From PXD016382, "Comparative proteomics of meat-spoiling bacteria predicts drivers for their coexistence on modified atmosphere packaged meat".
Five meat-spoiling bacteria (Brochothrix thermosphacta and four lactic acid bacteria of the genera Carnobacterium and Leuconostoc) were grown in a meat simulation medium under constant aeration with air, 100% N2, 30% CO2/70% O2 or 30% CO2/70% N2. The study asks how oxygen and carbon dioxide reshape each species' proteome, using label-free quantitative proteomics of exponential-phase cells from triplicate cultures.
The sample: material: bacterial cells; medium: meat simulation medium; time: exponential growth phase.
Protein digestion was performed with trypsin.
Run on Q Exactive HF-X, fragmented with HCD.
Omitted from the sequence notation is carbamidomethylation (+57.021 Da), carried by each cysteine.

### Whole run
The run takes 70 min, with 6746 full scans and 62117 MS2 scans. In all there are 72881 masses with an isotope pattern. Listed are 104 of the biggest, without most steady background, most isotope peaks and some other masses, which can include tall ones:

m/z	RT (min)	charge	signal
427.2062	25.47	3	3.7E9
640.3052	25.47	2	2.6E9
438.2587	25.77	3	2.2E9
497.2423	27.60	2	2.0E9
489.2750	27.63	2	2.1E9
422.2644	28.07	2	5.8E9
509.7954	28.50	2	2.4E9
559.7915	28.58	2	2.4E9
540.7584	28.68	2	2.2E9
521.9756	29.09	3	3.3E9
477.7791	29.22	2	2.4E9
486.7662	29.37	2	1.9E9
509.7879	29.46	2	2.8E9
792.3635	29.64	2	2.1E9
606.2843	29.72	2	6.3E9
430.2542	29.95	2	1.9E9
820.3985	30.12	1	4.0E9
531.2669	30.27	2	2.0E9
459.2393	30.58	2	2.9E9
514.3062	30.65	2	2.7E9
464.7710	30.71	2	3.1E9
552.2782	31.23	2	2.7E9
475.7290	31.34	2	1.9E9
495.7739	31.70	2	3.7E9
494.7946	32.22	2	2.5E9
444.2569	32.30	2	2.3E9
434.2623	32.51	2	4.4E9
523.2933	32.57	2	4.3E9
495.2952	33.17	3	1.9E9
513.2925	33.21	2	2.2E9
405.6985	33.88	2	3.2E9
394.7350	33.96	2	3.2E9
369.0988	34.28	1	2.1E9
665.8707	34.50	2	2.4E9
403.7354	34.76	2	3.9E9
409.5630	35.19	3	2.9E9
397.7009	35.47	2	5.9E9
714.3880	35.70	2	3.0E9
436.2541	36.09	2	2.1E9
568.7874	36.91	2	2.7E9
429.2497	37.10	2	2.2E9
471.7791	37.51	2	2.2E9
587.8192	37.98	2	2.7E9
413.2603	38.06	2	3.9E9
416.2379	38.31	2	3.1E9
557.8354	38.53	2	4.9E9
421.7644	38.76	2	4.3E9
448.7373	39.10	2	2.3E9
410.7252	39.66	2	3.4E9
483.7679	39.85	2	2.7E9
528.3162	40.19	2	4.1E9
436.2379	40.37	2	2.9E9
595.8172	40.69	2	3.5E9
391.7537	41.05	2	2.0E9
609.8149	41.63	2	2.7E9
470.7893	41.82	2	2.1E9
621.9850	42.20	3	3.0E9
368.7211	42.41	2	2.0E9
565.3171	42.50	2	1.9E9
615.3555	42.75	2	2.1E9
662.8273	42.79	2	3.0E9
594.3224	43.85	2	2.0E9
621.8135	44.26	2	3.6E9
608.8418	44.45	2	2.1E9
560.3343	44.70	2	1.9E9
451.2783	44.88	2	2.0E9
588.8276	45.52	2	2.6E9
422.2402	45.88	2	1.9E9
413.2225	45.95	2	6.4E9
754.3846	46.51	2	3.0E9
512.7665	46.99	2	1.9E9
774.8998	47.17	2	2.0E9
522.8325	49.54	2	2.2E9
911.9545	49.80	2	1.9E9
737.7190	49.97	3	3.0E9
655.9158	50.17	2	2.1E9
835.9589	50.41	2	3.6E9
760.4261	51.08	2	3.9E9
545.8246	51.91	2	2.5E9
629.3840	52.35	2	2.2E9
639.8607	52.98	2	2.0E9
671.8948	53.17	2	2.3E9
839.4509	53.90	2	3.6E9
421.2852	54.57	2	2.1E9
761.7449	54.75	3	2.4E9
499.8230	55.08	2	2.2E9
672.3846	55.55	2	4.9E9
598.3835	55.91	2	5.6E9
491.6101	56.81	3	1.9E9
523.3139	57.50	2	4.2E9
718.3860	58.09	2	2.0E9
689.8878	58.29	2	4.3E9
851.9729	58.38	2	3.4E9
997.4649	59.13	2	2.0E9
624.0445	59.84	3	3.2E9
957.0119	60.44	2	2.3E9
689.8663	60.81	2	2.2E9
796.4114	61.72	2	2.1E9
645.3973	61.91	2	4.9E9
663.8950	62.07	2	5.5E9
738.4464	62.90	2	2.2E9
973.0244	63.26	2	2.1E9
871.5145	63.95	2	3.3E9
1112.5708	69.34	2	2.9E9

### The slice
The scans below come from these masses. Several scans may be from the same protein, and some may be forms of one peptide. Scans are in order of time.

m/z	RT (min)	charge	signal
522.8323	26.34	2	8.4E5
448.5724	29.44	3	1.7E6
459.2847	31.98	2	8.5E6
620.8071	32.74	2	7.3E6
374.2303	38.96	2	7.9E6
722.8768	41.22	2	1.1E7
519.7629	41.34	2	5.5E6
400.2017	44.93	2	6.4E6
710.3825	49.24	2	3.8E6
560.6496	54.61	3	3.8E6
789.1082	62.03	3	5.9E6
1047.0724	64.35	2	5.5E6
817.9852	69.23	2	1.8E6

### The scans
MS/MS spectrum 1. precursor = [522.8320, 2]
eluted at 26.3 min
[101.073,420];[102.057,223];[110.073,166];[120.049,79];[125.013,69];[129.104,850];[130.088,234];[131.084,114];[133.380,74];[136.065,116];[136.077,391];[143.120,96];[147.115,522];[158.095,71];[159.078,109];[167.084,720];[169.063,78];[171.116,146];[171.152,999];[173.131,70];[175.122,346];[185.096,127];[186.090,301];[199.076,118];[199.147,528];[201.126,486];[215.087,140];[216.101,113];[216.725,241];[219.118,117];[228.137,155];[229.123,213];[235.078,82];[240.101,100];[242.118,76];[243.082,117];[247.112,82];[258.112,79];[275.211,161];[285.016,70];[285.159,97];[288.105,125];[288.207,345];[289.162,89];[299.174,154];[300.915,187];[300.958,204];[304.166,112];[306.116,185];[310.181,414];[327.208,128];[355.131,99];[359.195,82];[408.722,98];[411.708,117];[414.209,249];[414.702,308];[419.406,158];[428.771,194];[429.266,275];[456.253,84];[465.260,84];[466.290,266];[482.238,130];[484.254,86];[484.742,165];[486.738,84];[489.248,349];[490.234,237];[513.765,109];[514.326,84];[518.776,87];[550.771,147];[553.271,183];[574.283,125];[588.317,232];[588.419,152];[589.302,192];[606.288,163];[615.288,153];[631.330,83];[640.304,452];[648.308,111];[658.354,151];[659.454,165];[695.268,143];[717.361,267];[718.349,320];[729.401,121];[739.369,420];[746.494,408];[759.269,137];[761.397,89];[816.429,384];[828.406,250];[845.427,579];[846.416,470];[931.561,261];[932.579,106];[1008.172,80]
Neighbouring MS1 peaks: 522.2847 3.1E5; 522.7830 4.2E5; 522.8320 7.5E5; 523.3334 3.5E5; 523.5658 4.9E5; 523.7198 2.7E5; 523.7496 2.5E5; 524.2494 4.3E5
Interpreted peaks: 101.073 = imm(Q); 129.104 = y1-H2O; 130.088 = y1-NH3; 143.120 = a2; 147.115 = y1; 171.116 = b2; 275.211 = y2; 299.174 = b3; 428.771 = y8-H2O++; 429.266 = y8-NH3++; 466.290 = y9++; 514.326 = prec-NH3++; 588.419 = y5; 659.454 = y6; 746.494 = y7; 931.561 = y9
Candidates:
#1 LGQSATVIKK 0.90
Likely also present: VVQEVGQER/2 at m/z 522.28, with 175.122 = y1; 199.147 = b2; 304.166 = y2; 327.208 = b3; 456.253 = b4; 489.248 = y4; 588.317 = y5; 717.361 = y6; 845.427 = y7

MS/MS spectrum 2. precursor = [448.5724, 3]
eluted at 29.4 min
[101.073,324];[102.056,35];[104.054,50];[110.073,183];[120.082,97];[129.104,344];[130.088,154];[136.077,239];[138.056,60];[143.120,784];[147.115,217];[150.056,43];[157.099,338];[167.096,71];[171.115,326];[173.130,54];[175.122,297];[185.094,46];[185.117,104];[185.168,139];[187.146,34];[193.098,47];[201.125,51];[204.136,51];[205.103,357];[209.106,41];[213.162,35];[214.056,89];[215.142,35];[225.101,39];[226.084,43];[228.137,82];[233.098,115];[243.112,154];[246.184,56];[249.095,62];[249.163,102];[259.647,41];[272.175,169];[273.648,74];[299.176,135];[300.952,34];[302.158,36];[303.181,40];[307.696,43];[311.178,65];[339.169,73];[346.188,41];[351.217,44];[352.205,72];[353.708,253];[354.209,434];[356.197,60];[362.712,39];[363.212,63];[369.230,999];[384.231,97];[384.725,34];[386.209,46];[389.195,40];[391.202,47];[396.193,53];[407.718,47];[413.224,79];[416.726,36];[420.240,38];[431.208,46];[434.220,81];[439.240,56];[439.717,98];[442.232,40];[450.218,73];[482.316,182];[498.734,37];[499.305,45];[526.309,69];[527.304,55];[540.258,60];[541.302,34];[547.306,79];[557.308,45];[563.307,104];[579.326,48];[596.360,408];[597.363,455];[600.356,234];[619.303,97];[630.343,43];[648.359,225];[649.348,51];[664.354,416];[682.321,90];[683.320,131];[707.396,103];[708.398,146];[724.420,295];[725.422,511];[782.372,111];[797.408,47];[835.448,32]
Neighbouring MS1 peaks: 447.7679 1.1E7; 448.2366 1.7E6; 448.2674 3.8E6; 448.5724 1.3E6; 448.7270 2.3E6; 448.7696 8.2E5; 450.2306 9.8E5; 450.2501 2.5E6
Interpreted peaks: none
Candidates: no reliable match

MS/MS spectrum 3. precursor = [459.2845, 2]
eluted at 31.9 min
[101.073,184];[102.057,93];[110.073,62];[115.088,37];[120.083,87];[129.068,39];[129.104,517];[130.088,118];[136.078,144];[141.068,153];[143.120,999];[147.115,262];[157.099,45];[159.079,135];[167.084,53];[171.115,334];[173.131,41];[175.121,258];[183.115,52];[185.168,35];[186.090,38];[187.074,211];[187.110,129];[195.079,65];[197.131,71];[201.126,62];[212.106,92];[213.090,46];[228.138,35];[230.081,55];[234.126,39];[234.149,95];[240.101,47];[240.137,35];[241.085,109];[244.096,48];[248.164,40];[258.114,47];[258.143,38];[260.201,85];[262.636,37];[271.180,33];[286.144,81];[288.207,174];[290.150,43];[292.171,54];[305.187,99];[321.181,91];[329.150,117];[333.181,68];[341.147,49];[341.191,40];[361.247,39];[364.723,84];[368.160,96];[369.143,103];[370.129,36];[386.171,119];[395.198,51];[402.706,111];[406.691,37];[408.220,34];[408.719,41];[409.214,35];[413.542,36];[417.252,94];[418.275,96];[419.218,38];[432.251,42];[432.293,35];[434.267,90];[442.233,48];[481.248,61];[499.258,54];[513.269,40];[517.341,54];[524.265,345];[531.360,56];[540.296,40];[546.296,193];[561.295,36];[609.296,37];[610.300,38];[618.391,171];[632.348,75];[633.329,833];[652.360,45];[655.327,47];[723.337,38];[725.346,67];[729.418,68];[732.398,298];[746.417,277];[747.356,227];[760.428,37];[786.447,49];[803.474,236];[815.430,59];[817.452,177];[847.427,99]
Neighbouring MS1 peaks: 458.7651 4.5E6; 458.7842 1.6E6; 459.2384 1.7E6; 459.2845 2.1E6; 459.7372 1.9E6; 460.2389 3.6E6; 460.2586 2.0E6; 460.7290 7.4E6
Interpreted peaks: 101.073 = imm(Q); 129.104 = y1-H2O; 130.088 = y1-NH3; 143.120 = a2; 147.115 = y1; 171.115 = b2; 260.201 = y2; 271.180 = a3; 364.723 = y7-H2O++; 531.360 = y5; 618.391 = y6; 729.418 = y7-NH3; 786.447 = y8-NH3; 803.474 = y8
Candidates:
#1 LGQSATVIK isolated at M+1 0.99

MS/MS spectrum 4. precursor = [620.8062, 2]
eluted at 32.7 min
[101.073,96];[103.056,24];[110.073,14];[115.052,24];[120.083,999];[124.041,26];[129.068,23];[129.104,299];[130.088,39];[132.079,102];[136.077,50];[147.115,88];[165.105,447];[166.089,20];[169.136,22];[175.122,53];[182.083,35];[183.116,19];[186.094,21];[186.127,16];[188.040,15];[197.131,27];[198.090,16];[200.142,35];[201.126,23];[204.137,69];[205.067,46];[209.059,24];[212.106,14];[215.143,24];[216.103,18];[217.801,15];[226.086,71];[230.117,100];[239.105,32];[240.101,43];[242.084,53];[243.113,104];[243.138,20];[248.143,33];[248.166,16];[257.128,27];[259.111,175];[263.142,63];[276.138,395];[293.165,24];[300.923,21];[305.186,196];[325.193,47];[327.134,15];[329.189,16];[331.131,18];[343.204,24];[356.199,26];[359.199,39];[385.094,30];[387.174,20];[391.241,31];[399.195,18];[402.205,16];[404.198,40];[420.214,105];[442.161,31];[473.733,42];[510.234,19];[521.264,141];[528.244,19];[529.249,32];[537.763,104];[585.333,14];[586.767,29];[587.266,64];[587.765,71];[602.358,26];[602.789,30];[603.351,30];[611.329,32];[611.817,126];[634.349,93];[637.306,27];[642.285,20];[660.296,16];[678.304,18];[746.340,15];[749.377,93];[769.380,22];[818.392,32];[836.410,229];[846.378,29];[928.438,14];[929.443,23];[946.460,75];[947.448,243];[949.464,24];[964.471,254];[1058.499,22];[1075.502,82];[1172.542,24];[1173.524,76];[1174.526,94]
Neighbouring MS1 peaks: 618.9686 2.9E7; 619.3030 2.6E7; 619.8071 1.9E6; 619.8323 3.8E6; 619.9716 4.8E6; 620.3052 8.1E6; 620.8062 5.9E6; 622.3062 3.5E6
Interpreted peaks: 101.073 = imm(Q); 120.083 = imm(F); 129.104 = y1-H2O; 130.088 = y1-NH3; 147.115 = y1; 186.127 = y2-H2O; 197.131 = LT-H2O internal; 198.090 = QS-H2O internal; 204.137 = y2; 215.143 = LT internal; 216.103 = QS internal; 248.143 = a2; 257.128 = QQ internal; 259.111 = b2-NH3; 276.138 = b2; 305.186 = y3; 331.131 = QSD internal; 387.174 = b3-NH3; 402.205 = y4-H2O; 404.198 = b3; 420.214 = y4; 473.733 = y9-H2O++; 521.264 = y5; 537.763 = y10-H2O++; 634.349 = y6; 749.377 = y7; 818.392 = y8-H2O; 836.410 = y8; 946.460 = y9-H2O; 947.448 = y9-NH3; 964.471 = y9; 1075.502 = y10-NH3
Candidates:
#1 FQQSDLTDTGK isolated at M+1 0.99

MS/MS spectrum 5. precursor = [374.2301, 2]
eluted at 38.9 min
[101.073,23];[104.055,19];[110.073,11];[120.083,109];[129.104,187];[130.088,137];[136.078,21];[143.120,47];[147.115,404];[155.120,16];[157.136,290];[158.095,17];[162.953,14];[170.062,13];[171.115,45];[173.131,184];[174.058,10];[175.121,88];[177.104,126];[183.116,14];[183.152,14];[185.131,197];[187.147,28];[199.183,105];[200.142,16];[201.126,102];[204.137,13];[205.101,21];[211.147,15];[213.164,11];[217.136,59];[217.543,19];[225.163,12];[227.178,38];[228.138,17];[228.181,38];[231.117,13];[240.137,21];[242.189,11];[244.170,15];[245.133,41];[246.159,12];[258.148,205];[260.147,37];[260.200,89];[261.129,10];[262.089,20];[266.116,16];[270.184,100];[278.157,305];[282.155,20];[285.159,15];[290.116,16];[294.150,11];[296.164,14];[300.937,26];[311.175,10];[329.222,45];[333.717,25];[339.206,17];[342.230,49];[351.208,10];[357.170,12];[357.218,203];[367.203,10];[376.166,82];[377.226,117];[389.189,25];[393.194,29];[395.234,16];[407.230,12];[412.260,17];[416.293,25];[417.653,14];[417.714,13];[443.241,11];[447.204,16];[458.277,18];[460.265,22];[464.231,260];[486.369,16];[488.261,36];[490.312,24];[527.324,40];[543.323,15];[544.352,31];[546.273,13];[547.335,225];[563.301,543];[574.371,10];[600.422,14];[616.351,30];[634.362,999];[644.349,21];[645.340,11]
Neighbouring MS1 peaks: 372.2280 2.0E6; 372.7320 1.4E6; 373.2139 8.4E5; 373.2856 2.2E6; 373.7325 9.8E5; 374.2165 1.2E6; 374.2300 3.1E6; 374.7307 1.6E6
Interpreted peaks: 104.055 = imm(M); 129.104 = y1-H2O; 130.088 = y1-NH3; 143.120 = GL-CO internal; 147.115 = y1; 171.115 = GL internal; 173.131 = a2; 183.116 = b2-H2O; 201.126 = b2; 213.164 = LV internal; 231.117 = VM internal; 240.137 = b3-H2O; 258.148 = b3; 260.147 = y2-H2O; 261.129 = y2-NH3; 270.184 = GLV internal; 278.157 = y2; 357.218 = SGLV internal; 377.226 = y3; 490.312 = y4; 547.335 = y5; 616.351 = y6-H2O; 634.362 = y6
Candidates:
#1 ISGLVMK 0.99

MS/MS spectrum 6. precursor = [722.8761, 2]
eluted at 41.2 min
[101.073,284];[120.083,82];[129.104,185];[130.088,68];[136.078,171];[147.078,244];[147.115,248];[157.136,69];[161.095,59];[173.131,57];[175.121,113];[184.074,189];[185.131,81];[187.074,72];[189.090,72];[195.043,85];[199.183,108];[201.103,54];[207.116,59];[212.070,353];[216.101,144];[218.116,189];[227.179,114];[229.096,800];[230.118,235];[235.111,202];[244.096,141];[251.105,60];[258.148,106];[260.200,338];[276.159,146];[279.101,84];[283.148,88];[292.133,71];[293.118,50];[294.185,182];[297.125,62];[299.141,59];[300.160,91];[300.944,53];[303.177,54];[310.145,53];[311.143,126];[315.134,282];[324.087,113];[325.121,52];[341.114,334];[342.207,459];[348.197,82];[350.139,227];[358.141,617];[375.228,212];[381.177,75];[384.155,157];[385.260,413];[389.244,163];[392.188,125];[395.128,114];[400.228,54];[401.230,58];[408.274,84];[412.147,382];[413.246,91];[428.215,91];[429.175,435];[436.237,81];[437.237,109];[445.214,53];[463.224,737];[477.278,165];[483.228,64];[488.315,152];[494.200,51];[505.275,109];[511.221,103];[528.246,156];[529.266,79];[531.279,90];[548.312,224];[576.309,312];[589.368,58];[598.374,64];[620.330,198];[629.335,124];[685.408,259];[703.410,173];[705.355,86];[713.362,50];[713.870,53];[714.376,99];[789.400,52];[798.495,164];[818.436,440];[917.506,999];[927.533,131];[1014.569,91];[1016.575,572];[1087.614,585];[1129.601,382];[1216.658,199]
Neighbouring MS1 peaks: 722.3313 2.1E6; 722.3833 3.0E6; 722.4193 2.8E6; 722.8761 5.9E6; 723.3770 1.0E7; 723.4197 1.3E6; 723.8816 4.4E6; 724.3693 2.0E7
Interpreted peaks: 129.104 = y1-H2O; 130.088 = y1-NH3; 147.115 = y1; 201.103 = a2; 212.070 = b2-NH3; 229.096 = b2; 258.148 = y2-H2O; 276.159 = y2; 297.125 = NEA-H2O internal; 300.160 = EAV internal; 315.134 = NEA internal; 341.114 = b3-NH3; 358.141 = b3; 389.244 = y3; 412.147 = b4-NH3; 429.175 = b4; 511.221 = b5-NH3; 528.246 = b5; 589.368 = y5; 703.410 = y6; 713.870 = prec-H2O++; 818.436 = y7; 917.506 = y8; 1016.575 = y9; 1087.614 = y10; 1216.658 = y11
Candidates:
#1 NNEAVVDNSLIEK 0.99
Likely also present: TSQNSELSNVPLR/2 at m/z 722.89, with 175.121 = y1; 189.090 = b2; 385.260 = y3; 598.374 = y5; 685.408 = y6; 798.495 = y7; 927.533 = y8; 1014.569 = y9

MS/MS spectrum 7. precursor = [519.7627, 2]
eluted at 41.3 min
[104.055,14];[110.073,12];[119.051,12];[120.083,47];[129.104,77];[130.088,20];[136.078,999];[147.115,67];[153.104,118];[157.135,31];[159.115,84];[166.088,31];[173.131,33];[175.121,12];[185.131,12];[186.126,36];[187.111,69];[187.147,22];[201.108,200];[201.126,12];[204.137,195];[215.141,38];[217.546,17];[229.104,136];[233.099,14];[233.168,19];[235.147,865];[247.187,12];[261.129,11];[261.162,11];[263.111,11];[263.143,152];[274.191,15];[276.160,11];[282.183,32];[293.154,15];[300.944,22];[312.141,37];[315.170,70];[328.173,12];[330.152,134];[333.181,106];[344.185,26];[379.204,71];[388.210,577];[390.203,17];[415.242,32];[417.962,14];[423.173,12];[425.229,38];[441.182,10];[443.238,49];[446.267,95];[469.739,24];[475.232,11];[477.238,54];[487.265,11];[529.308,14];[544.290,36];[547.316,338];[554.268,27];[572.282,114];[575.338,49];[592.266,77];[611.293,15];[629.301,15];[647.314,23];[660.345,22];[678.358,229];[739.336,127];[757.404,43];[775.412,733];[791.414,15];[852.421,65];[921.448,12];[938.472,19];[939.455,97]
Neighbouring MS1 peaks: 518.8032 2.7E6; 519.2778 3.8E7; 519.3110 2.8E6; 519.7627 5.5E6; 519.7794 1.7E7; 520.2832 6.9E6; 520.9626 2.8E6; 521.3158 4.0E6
Interpreted peaks: 120.083 = imm(F); 129.104 = y1-H2O; 130.088 = y1-NH3; 147.115 = y1; 159.115 = a2; 187.111 = b2; 276.160 = y2; 282.183 = b3-H2O; 390.203 = y3; 477.238 = y4; 544.290 = b5-H2O; 592.266 = y5; 739.336 = y6; 852.421 = y7; 921.448 = y8-H2O; 939.455 = y8
Candidates:
#1 VSLFDSNEK 0.90
Likely also present: VYPMTLEGK/2 at m/z 519.28, with 204.137 = y2; 263.143 = b2; 333.181 = y3; 446.267 = y4; 547.316 = y5; 678.358 = y6; 775.412 = y7; 938.472 = y8

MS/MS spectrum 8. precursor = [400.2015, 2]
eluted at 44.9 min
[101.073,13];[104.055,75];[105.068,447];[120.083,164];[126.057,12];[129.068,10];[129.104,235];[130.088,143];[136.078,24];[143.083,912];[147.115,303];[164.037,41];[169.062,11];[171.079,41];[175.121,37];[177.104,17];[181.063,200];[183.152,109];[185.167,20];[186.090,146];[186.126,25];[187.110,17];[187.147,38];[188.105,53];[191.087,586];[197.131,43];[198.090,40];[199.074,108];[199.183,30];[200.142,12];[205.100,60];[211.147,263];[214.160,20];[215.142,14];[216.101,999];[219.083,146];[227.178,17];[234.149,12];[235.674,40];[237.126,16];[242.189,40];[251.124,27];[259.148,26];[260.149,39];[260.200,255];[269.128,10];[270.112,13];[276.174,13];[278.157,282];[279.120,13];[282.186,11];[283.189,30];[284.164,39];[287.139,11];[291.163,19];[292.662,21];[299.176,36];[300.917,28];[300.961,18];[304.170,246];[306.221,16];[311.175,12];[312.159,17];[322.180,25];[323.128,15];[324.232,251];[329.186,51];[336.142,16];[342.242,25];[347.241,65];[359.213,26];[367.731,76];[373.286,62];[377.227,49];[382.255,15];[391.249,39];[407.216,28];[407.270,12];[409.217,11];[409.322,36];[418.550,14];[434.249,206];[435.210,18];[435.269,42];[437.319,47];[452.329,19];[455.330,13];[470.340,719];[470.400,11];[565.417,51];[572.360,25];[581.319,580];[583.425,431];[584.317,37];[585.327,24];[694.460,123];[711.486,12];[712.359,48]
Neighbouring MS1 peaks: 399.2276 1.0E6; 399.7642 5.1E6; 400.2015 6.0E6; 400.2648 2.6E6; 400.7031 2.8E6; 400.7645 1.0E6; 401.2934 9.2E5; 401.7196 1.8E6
Interpreted peaks: 104.055 = imm(M); 120.083 = imm(F); 129.104 = y1-H2O; 130.088 = y1-NH3; 147.115 = y1; 191.087 = a2; 219.083 = b2; 278.157 = y2; 291.163 = y5++; 304.170 = FGV internal; 336.142 = MFG internal; 359.213 = y3-H2O; 377.227 = y3; 434.249 = y4; 435.210 = MFGV internal; 581.319 = y5; 712.359 = y6
Candidates:
#1 SMFGVMK 0.99

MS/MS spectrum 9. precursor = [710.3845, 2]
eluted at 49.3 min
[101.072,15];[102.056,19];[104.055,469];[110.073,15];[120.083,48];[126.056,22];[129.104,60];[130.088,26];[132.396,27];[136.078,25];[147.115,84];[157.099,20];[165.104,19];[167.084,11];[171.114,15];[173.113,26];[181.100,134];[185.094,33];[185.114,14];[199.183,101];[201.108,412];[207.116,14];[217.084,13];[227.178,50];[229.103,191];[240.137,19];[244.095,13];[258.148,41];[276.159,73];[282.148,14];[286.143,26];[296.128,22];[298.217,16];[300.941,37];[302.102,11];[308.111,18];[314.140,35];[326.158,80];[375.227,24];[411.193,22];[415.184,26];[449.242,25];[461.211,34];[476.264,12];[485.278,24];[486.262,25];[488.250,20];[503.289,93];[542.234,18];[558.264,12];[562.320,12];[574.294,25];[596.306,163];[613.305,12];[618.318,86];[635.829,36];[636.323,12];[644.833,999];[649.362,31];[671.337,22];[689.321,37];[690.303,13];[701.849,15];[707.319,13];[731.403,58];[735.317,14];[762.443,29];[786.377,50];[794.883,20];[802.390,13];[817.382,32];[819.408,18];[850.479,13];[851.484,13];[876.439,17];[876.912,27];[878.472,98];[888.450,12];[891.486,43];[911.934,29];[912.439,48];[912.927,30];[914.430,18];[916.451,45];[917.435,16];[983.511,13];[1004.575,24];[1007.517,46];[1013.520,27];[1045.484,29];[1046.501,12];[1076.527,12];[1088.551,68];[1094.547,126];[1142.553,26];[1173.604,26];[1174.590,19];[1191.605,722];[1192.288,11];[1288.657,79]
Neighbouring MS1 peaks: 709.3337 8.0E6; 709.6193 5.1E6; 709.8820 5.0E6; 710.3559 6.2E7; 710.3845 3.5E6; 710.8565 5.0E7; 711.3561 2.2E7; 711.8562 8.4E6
Interpreted peaks: 102.056 = imm(E); 129.104 = y1-H2O; 130.088 = y1-NH3; 147.115 = y1; 171.114 = b2; 258.148 = a3; 286.143 = b3; 415.184 = b4; 449.242 = y4; 562.320 = y5; 644.833 = y12-NH3++; 649.362 = y6; 762.443 = y7; 891.486 = y8; 1004.575 = y9; 1288.657 = y12-NH3
Candidates:
#1 LGDELELSISNTK isolated at M+1 0.90

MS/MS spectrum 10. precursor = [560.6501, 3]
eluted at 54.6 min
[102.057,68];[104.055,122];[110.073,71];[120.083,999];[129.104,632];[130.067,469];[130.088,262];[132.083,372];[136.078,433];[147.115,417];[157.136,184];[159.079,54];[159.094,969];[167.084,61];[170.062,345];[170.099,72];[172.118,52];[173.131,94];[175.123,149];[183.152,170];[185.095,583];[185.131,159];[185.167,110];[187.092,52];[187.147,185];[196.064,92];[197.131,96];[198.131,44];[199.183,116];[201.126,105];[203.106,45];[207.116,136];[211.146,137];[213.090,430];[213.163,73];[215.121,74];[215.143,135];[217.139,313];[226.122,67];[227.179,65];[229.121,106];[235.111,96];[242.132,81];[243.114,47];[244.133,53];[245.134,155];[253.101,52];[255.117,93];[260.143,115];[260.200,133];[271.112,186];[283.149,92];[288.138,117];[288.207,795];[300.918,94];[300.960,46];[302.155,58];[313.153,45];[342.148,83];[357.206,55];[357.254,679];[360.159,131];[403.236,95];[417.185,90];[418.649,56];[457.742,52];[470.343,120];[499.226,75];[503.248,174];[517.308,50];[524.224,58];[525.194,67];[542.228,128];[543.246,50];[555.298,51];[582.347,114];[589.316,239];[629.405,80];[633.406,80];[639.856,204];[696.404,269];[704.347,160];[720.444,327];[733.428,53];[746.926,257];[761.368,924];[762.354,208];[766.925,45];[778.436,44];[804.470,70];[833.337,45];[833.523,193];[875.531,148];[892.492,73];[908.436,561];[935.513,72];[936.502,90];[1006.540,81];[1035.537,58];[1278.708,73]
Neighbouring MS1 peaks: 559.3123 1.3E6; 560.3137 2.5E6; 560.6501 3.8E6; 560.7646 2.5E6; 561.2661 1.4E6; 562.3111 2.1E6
Interpreted peaks: 129.104 = y1-H2O; 130.088 = y1-NH3; 136.078 = imm(Y); 147.115 = y1; 159.094 = imm(W); 260.143 = a2; 260.200 = y2; 288.138 = b2; 357.254 = y3; 470.343 = y4; 582.347 = y10++; 633.406 = y5; 639.856 = y11++; 696.404 = y12++; 720.444 = y6; 746.926 = y13++; 833.523 = y7; 1278.708 = y11
Candidates:
#1 WTLDSDKLSYLPIK isolated at M+1 0.99

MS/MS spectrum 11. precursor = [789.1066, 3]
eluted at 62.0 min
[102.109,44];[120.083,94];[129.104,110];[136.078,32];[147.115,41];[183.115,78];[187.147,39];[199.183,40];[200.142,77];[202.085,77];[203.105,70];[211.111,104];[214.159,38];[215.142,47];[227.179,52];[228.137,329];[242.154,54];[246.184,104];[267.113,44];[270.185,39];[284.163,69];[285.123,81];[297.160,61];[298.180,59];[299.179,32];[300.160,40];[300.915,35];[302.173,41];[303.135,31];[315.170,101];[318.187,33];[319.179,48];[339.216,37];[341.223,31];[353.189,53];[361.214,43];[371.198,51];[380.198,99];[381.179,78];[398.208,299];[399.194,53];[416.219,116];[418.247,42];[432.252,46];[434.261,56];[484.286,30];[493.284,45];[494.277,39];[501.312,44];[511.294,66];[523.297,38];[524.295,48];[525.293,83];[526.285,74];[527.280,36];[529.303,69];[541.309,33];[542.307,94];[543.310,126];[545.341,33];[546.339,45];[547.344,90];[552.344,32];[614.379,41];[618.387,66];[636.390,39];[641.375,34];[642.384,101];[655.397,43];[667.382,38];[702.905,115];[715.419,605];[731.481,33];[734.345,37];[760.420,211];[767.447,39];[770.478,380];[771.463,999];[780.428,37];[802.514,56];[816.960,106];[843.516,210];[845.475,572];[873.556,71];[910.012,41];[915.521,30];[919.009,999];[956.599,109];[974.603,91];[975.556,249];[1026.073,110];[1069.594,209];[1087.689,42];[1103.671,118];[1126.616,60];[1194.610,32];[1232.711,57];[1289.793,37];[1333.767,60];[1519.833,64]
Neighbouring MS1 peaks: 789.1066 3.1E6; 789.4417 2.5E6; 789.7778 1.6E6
Interpreted peaks: 120.083 = imm(F); 187.147 = TI-CO internal; 200.142 = a2; 202.085 = NS internal; 211.111 = b2-NH3; 215.142 = TI internal; 228.137 = b2; 284.163 = STI-H2O internal; 285.123 = NST-H2O internal; 297.160 = b3-H2O; 298.180 = PSI internal; 300.160 = IDA internal; 302.173 = STI internal; 303.135 = NST internal; 315.170 = b3; 318.187 = IFG internal; 319.179 = y3; 398.208 = b4-H2O; 399.194 = b4-NH3; 416.219 = b4; 418.247 = y4; 484.286 = PSIVS internal; 501.312 = a5; 511.294 = b5-H2O; 529.303 = b5; 541.309 = PSIVSG internal; 552.344 = y10++; 667.382 = y12++; 702.905 = y13++; 715.419 = y7; 760.420 = y14++; 816.960 = y15++; 843.516 = y8; 845.475 = y16++; 910.012 = y17-H2O++; 919.009 = y17++; 956.599 = y9; 975.556 = y18++; 1026.073 = y19++; 1069.594 = y20++; 1103.671 = y10; 1126.616 = y21++; 1232.711 = y11; 1333.767 = y12; 1519.833 = y14
Candidates:
#1 INSTIFGIDATEFLKPSIVSGR 0.99

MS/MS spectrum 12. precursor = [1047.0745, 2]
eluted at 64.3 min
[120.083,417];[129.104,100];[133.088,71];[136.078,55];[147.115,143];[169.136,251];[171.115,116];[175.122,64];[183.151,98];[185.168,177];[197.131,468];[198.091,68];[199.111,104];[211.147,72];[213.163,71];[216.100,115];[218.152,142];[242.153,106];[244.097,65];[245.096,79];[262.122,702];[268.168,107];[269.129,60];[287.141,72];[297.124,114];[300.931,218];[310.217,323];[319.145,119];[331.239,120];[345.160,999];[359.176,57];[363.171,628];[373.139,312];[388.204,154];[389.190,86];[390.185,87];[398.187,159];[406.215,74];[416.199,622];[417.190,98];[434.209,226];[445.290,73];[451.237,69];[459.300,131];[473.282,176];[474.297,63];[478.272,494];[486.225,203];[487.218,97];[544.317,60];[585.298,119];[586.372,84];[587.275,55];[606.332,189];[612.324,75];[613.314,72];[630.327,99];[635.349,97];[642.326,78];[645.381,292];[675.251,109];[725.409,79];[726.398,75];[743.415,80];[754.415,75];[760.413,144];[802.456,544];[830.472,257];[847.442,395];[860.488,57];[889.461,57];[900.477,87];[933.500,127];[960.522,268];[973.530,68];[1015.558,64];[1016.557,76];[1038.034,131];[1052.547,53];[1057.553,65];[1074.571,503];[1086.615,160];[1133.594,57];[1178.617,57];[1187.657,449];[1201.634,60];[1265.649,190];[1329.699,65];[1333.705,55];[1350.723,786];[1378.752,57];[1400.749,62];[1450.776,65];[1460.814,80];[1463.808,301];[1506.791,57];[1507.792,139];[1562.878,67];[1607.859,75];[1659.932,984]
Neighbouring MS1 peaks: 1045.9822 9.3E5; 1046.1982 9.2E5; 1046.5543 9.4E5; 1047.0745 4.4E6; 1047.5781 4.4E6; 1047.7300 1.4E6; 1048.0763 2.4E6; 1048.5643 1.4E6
Interpreted peaks: 120.083 = imm(F); 129.104 = y1-H2O; 136.078 = imm(Y); 147.115 = y1; 169.136 = PV-CO internal; 185.168 = VI-CO internal; 197.131 = PV internal; 198.091 = NT-H2O internal; 213.163 = VI internal; 216.100 = NT internal; 218.152 = y2; 242.153 = QL internal; 245.096 = b2-NH3; 262.122 = b2; 268.168 = APV internal; 269.129 = NTA-H2O internal; 287.141 = NTA internal; 310.217 = PVI internal; 331.239 = y3; 345.160 = b3-H2O; 363.171 = b3; 406.215 = a4; 416.199 = b4-H2O; 434.209 = b4; 459.300 = y4; 473.282 = PVIY internal; 586.372 = PVIYL internal; 612.324 = b6-H2O; 630.327 = b6; 645.381 = y5; 725.409 = b7-H2O; 726.398 = b7-NH3; 743.415 = b7; 760.413 = y6; 830.472 = y14++; 847.442 = y7; 889.461 = b8-NH3; 960.522 = y8; 973.530 = y17++; 1057.553 = y9-NH3; 1074.571 = y9; 1187.657 = y10; 1333.705 = y11-NH3; 1350.723 = y11; 1463.808 = y12; 1562.878 = y13; 1659.932 = y14
Candidates:
#1 FNTAPVIYLNLSDWQLAK 0.99

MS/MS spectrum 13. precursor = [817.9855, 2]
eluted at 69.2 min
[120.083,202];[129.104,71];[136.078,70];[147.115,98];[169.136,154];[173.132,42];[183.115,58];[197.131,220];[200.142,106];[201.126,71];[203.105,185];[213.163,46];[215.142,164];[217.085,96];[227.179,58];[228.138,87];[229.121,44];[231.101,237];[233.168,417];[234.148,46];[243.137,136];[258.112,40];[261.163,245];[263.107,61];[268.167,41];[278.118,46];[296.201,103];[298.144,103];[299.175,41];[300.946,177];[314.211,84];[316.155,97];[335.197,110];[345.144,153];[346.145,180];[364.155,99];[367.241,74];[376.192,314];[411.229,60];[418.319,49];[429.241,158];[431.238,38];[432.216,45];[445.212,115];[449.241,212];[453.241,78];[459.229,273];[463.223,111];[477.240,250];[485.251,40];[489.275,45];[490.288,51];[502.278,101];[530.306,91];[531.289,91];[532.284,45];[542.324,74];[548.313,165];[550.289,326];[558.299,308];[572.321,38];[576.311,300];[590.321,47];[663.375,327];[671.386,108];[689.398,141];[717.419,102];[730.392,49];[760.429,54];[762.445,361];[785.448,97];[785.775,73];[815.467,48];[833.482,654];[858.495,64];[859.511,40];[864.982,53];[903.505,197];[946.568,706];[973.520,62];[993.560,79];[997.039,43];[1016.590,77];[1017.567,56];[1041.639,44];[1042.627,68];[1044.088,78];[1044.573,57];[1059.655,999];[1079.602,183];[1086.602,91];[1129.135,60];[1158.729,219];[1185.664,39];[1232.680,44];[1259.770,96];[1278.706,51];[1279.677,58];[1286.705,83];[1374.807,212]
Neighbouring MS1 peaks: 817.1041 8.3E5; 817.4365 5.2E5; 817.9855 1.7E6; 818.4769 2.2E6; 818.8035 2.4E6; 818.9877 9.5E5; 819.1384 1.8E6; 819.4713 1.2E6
Interpreted peaks: 120.083 = imm(F); 129.104 = y1-H2O; 147.115 = y1; 173.132 = TV-CO internal; 183.115 = TV-H2O internal; 197.131 = LT-H2O internal; 201.126 = TV internal; 213.163 = VI internal; 215.142 = LT internal; 217.085 = DT internal; 227.179 = II internal; 233.168 = a2; 234.148 = y2; 261.163 = b2; 263.107 = FD internal; 296.201 = TVI-H2O internal; 298.144 = DTV-H2O internal; 314.211 = TVI internal; 316.155 = DTV internal; 335.197 = y3; 346.145 = FDT-H2O internal; 364.155 = FDT internal; 376.192 = b3; 429.241 = DTVI internal; 432.216 = y4-NH3; 449.241 = y4; 459.229 = b4-H2O; 463.223 = FDTV internal; 477.240 = b4; 532.284 = y5-H2O; 548.313 = a5; 550.289 = y5; 558.299 = b5-H2O; 576.311 = b5; 663.375 = y6; 671.386 = b6-H2O; 689.398 = b6; 762.445 = y7; 815.467 = y8-H2O; 833.482 = y8; 946.568 = y9; 1041.639 = y10-H2O; 1042.627 = y10-NH3; 1059.655 = y10; 1158.729 = y11; 1259.770 = y12; 1374.807 = y13
Candidates:
#1 LFDTVIIAVLTNTSK 0.75
#2 IFDTVIIAVLTNTSK 0.25

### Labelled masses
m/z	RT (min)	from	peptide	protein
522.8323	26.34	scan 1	LGQSATVIKK	Putative hemin transport system permease protein HrtB (A0A7Z8CYB5)
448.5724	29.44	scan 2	unknown	-
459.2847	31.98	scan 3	LGQSATVIK isolated at M+1	Putative hemin transport system permease protein HrtB (A0A7Z8CYB5)
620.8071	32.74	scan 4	FQQSDLTDTGK isolated at M+1	Putative hemin transport system permease protein HrtB (A0A7Z8CYB5)
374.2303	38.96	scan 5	ISGLVMK	Putative hemin transport system permease protein HrtB (A0A7Z8CYB5)
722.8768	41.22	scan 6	NNEAVVDNSLIEK	Putative hemin transport system permease protein HrtB (A0A7Z8CYB5)
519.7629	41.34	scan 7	VSLFDSNEK	coaD
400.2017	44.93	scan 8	SMFGVMK	Putative hemin transport system permease protein HrtB (A0A7Z8CYB5)
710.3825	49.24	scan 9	LGDELELSISNTK isolated at M+1	Putative hemin transport system permease protein HrtB (A0A7Z8CYB5)
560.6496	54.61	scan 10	WTLDSDKLSYLPIK isolated at M+1	Putative hemin transport system permease protein HrtB (A0A7Z8CYB5)
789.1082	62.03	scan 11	INSTIFGIDATEFLKPSIVSGR	Putative hemin transport system permease protein HrtB (A0A7Z8CYB5)
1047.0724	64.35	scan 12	FNTAPVIYLNLSDWQLAK	Putative hemin transport system permease protein HrtB (A0A7Z8CYB5)
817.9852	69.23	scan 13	LFDTVIIAVLTNTSK (I or L uncertain)	coaD

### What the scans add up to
- Scans 1, 3, 4, 5, 6, 8, 9, 10, 11 and 12: 10 peptides of Putative hemin transport system permease protein HrtB (CKN69_12015, A0A7Z8CYB5). These scans cover residues 86-95, 102-123, 128-140, 144-156, 168-203, 210-223 and 267-273 of its 358 residues.
- Scans 7 and 13: 2 peptides of Phosphopantetheine adenylyltransferase (coaD, A0A7Z8G4T3). These scans cover residues 28-51 of its 161 residues.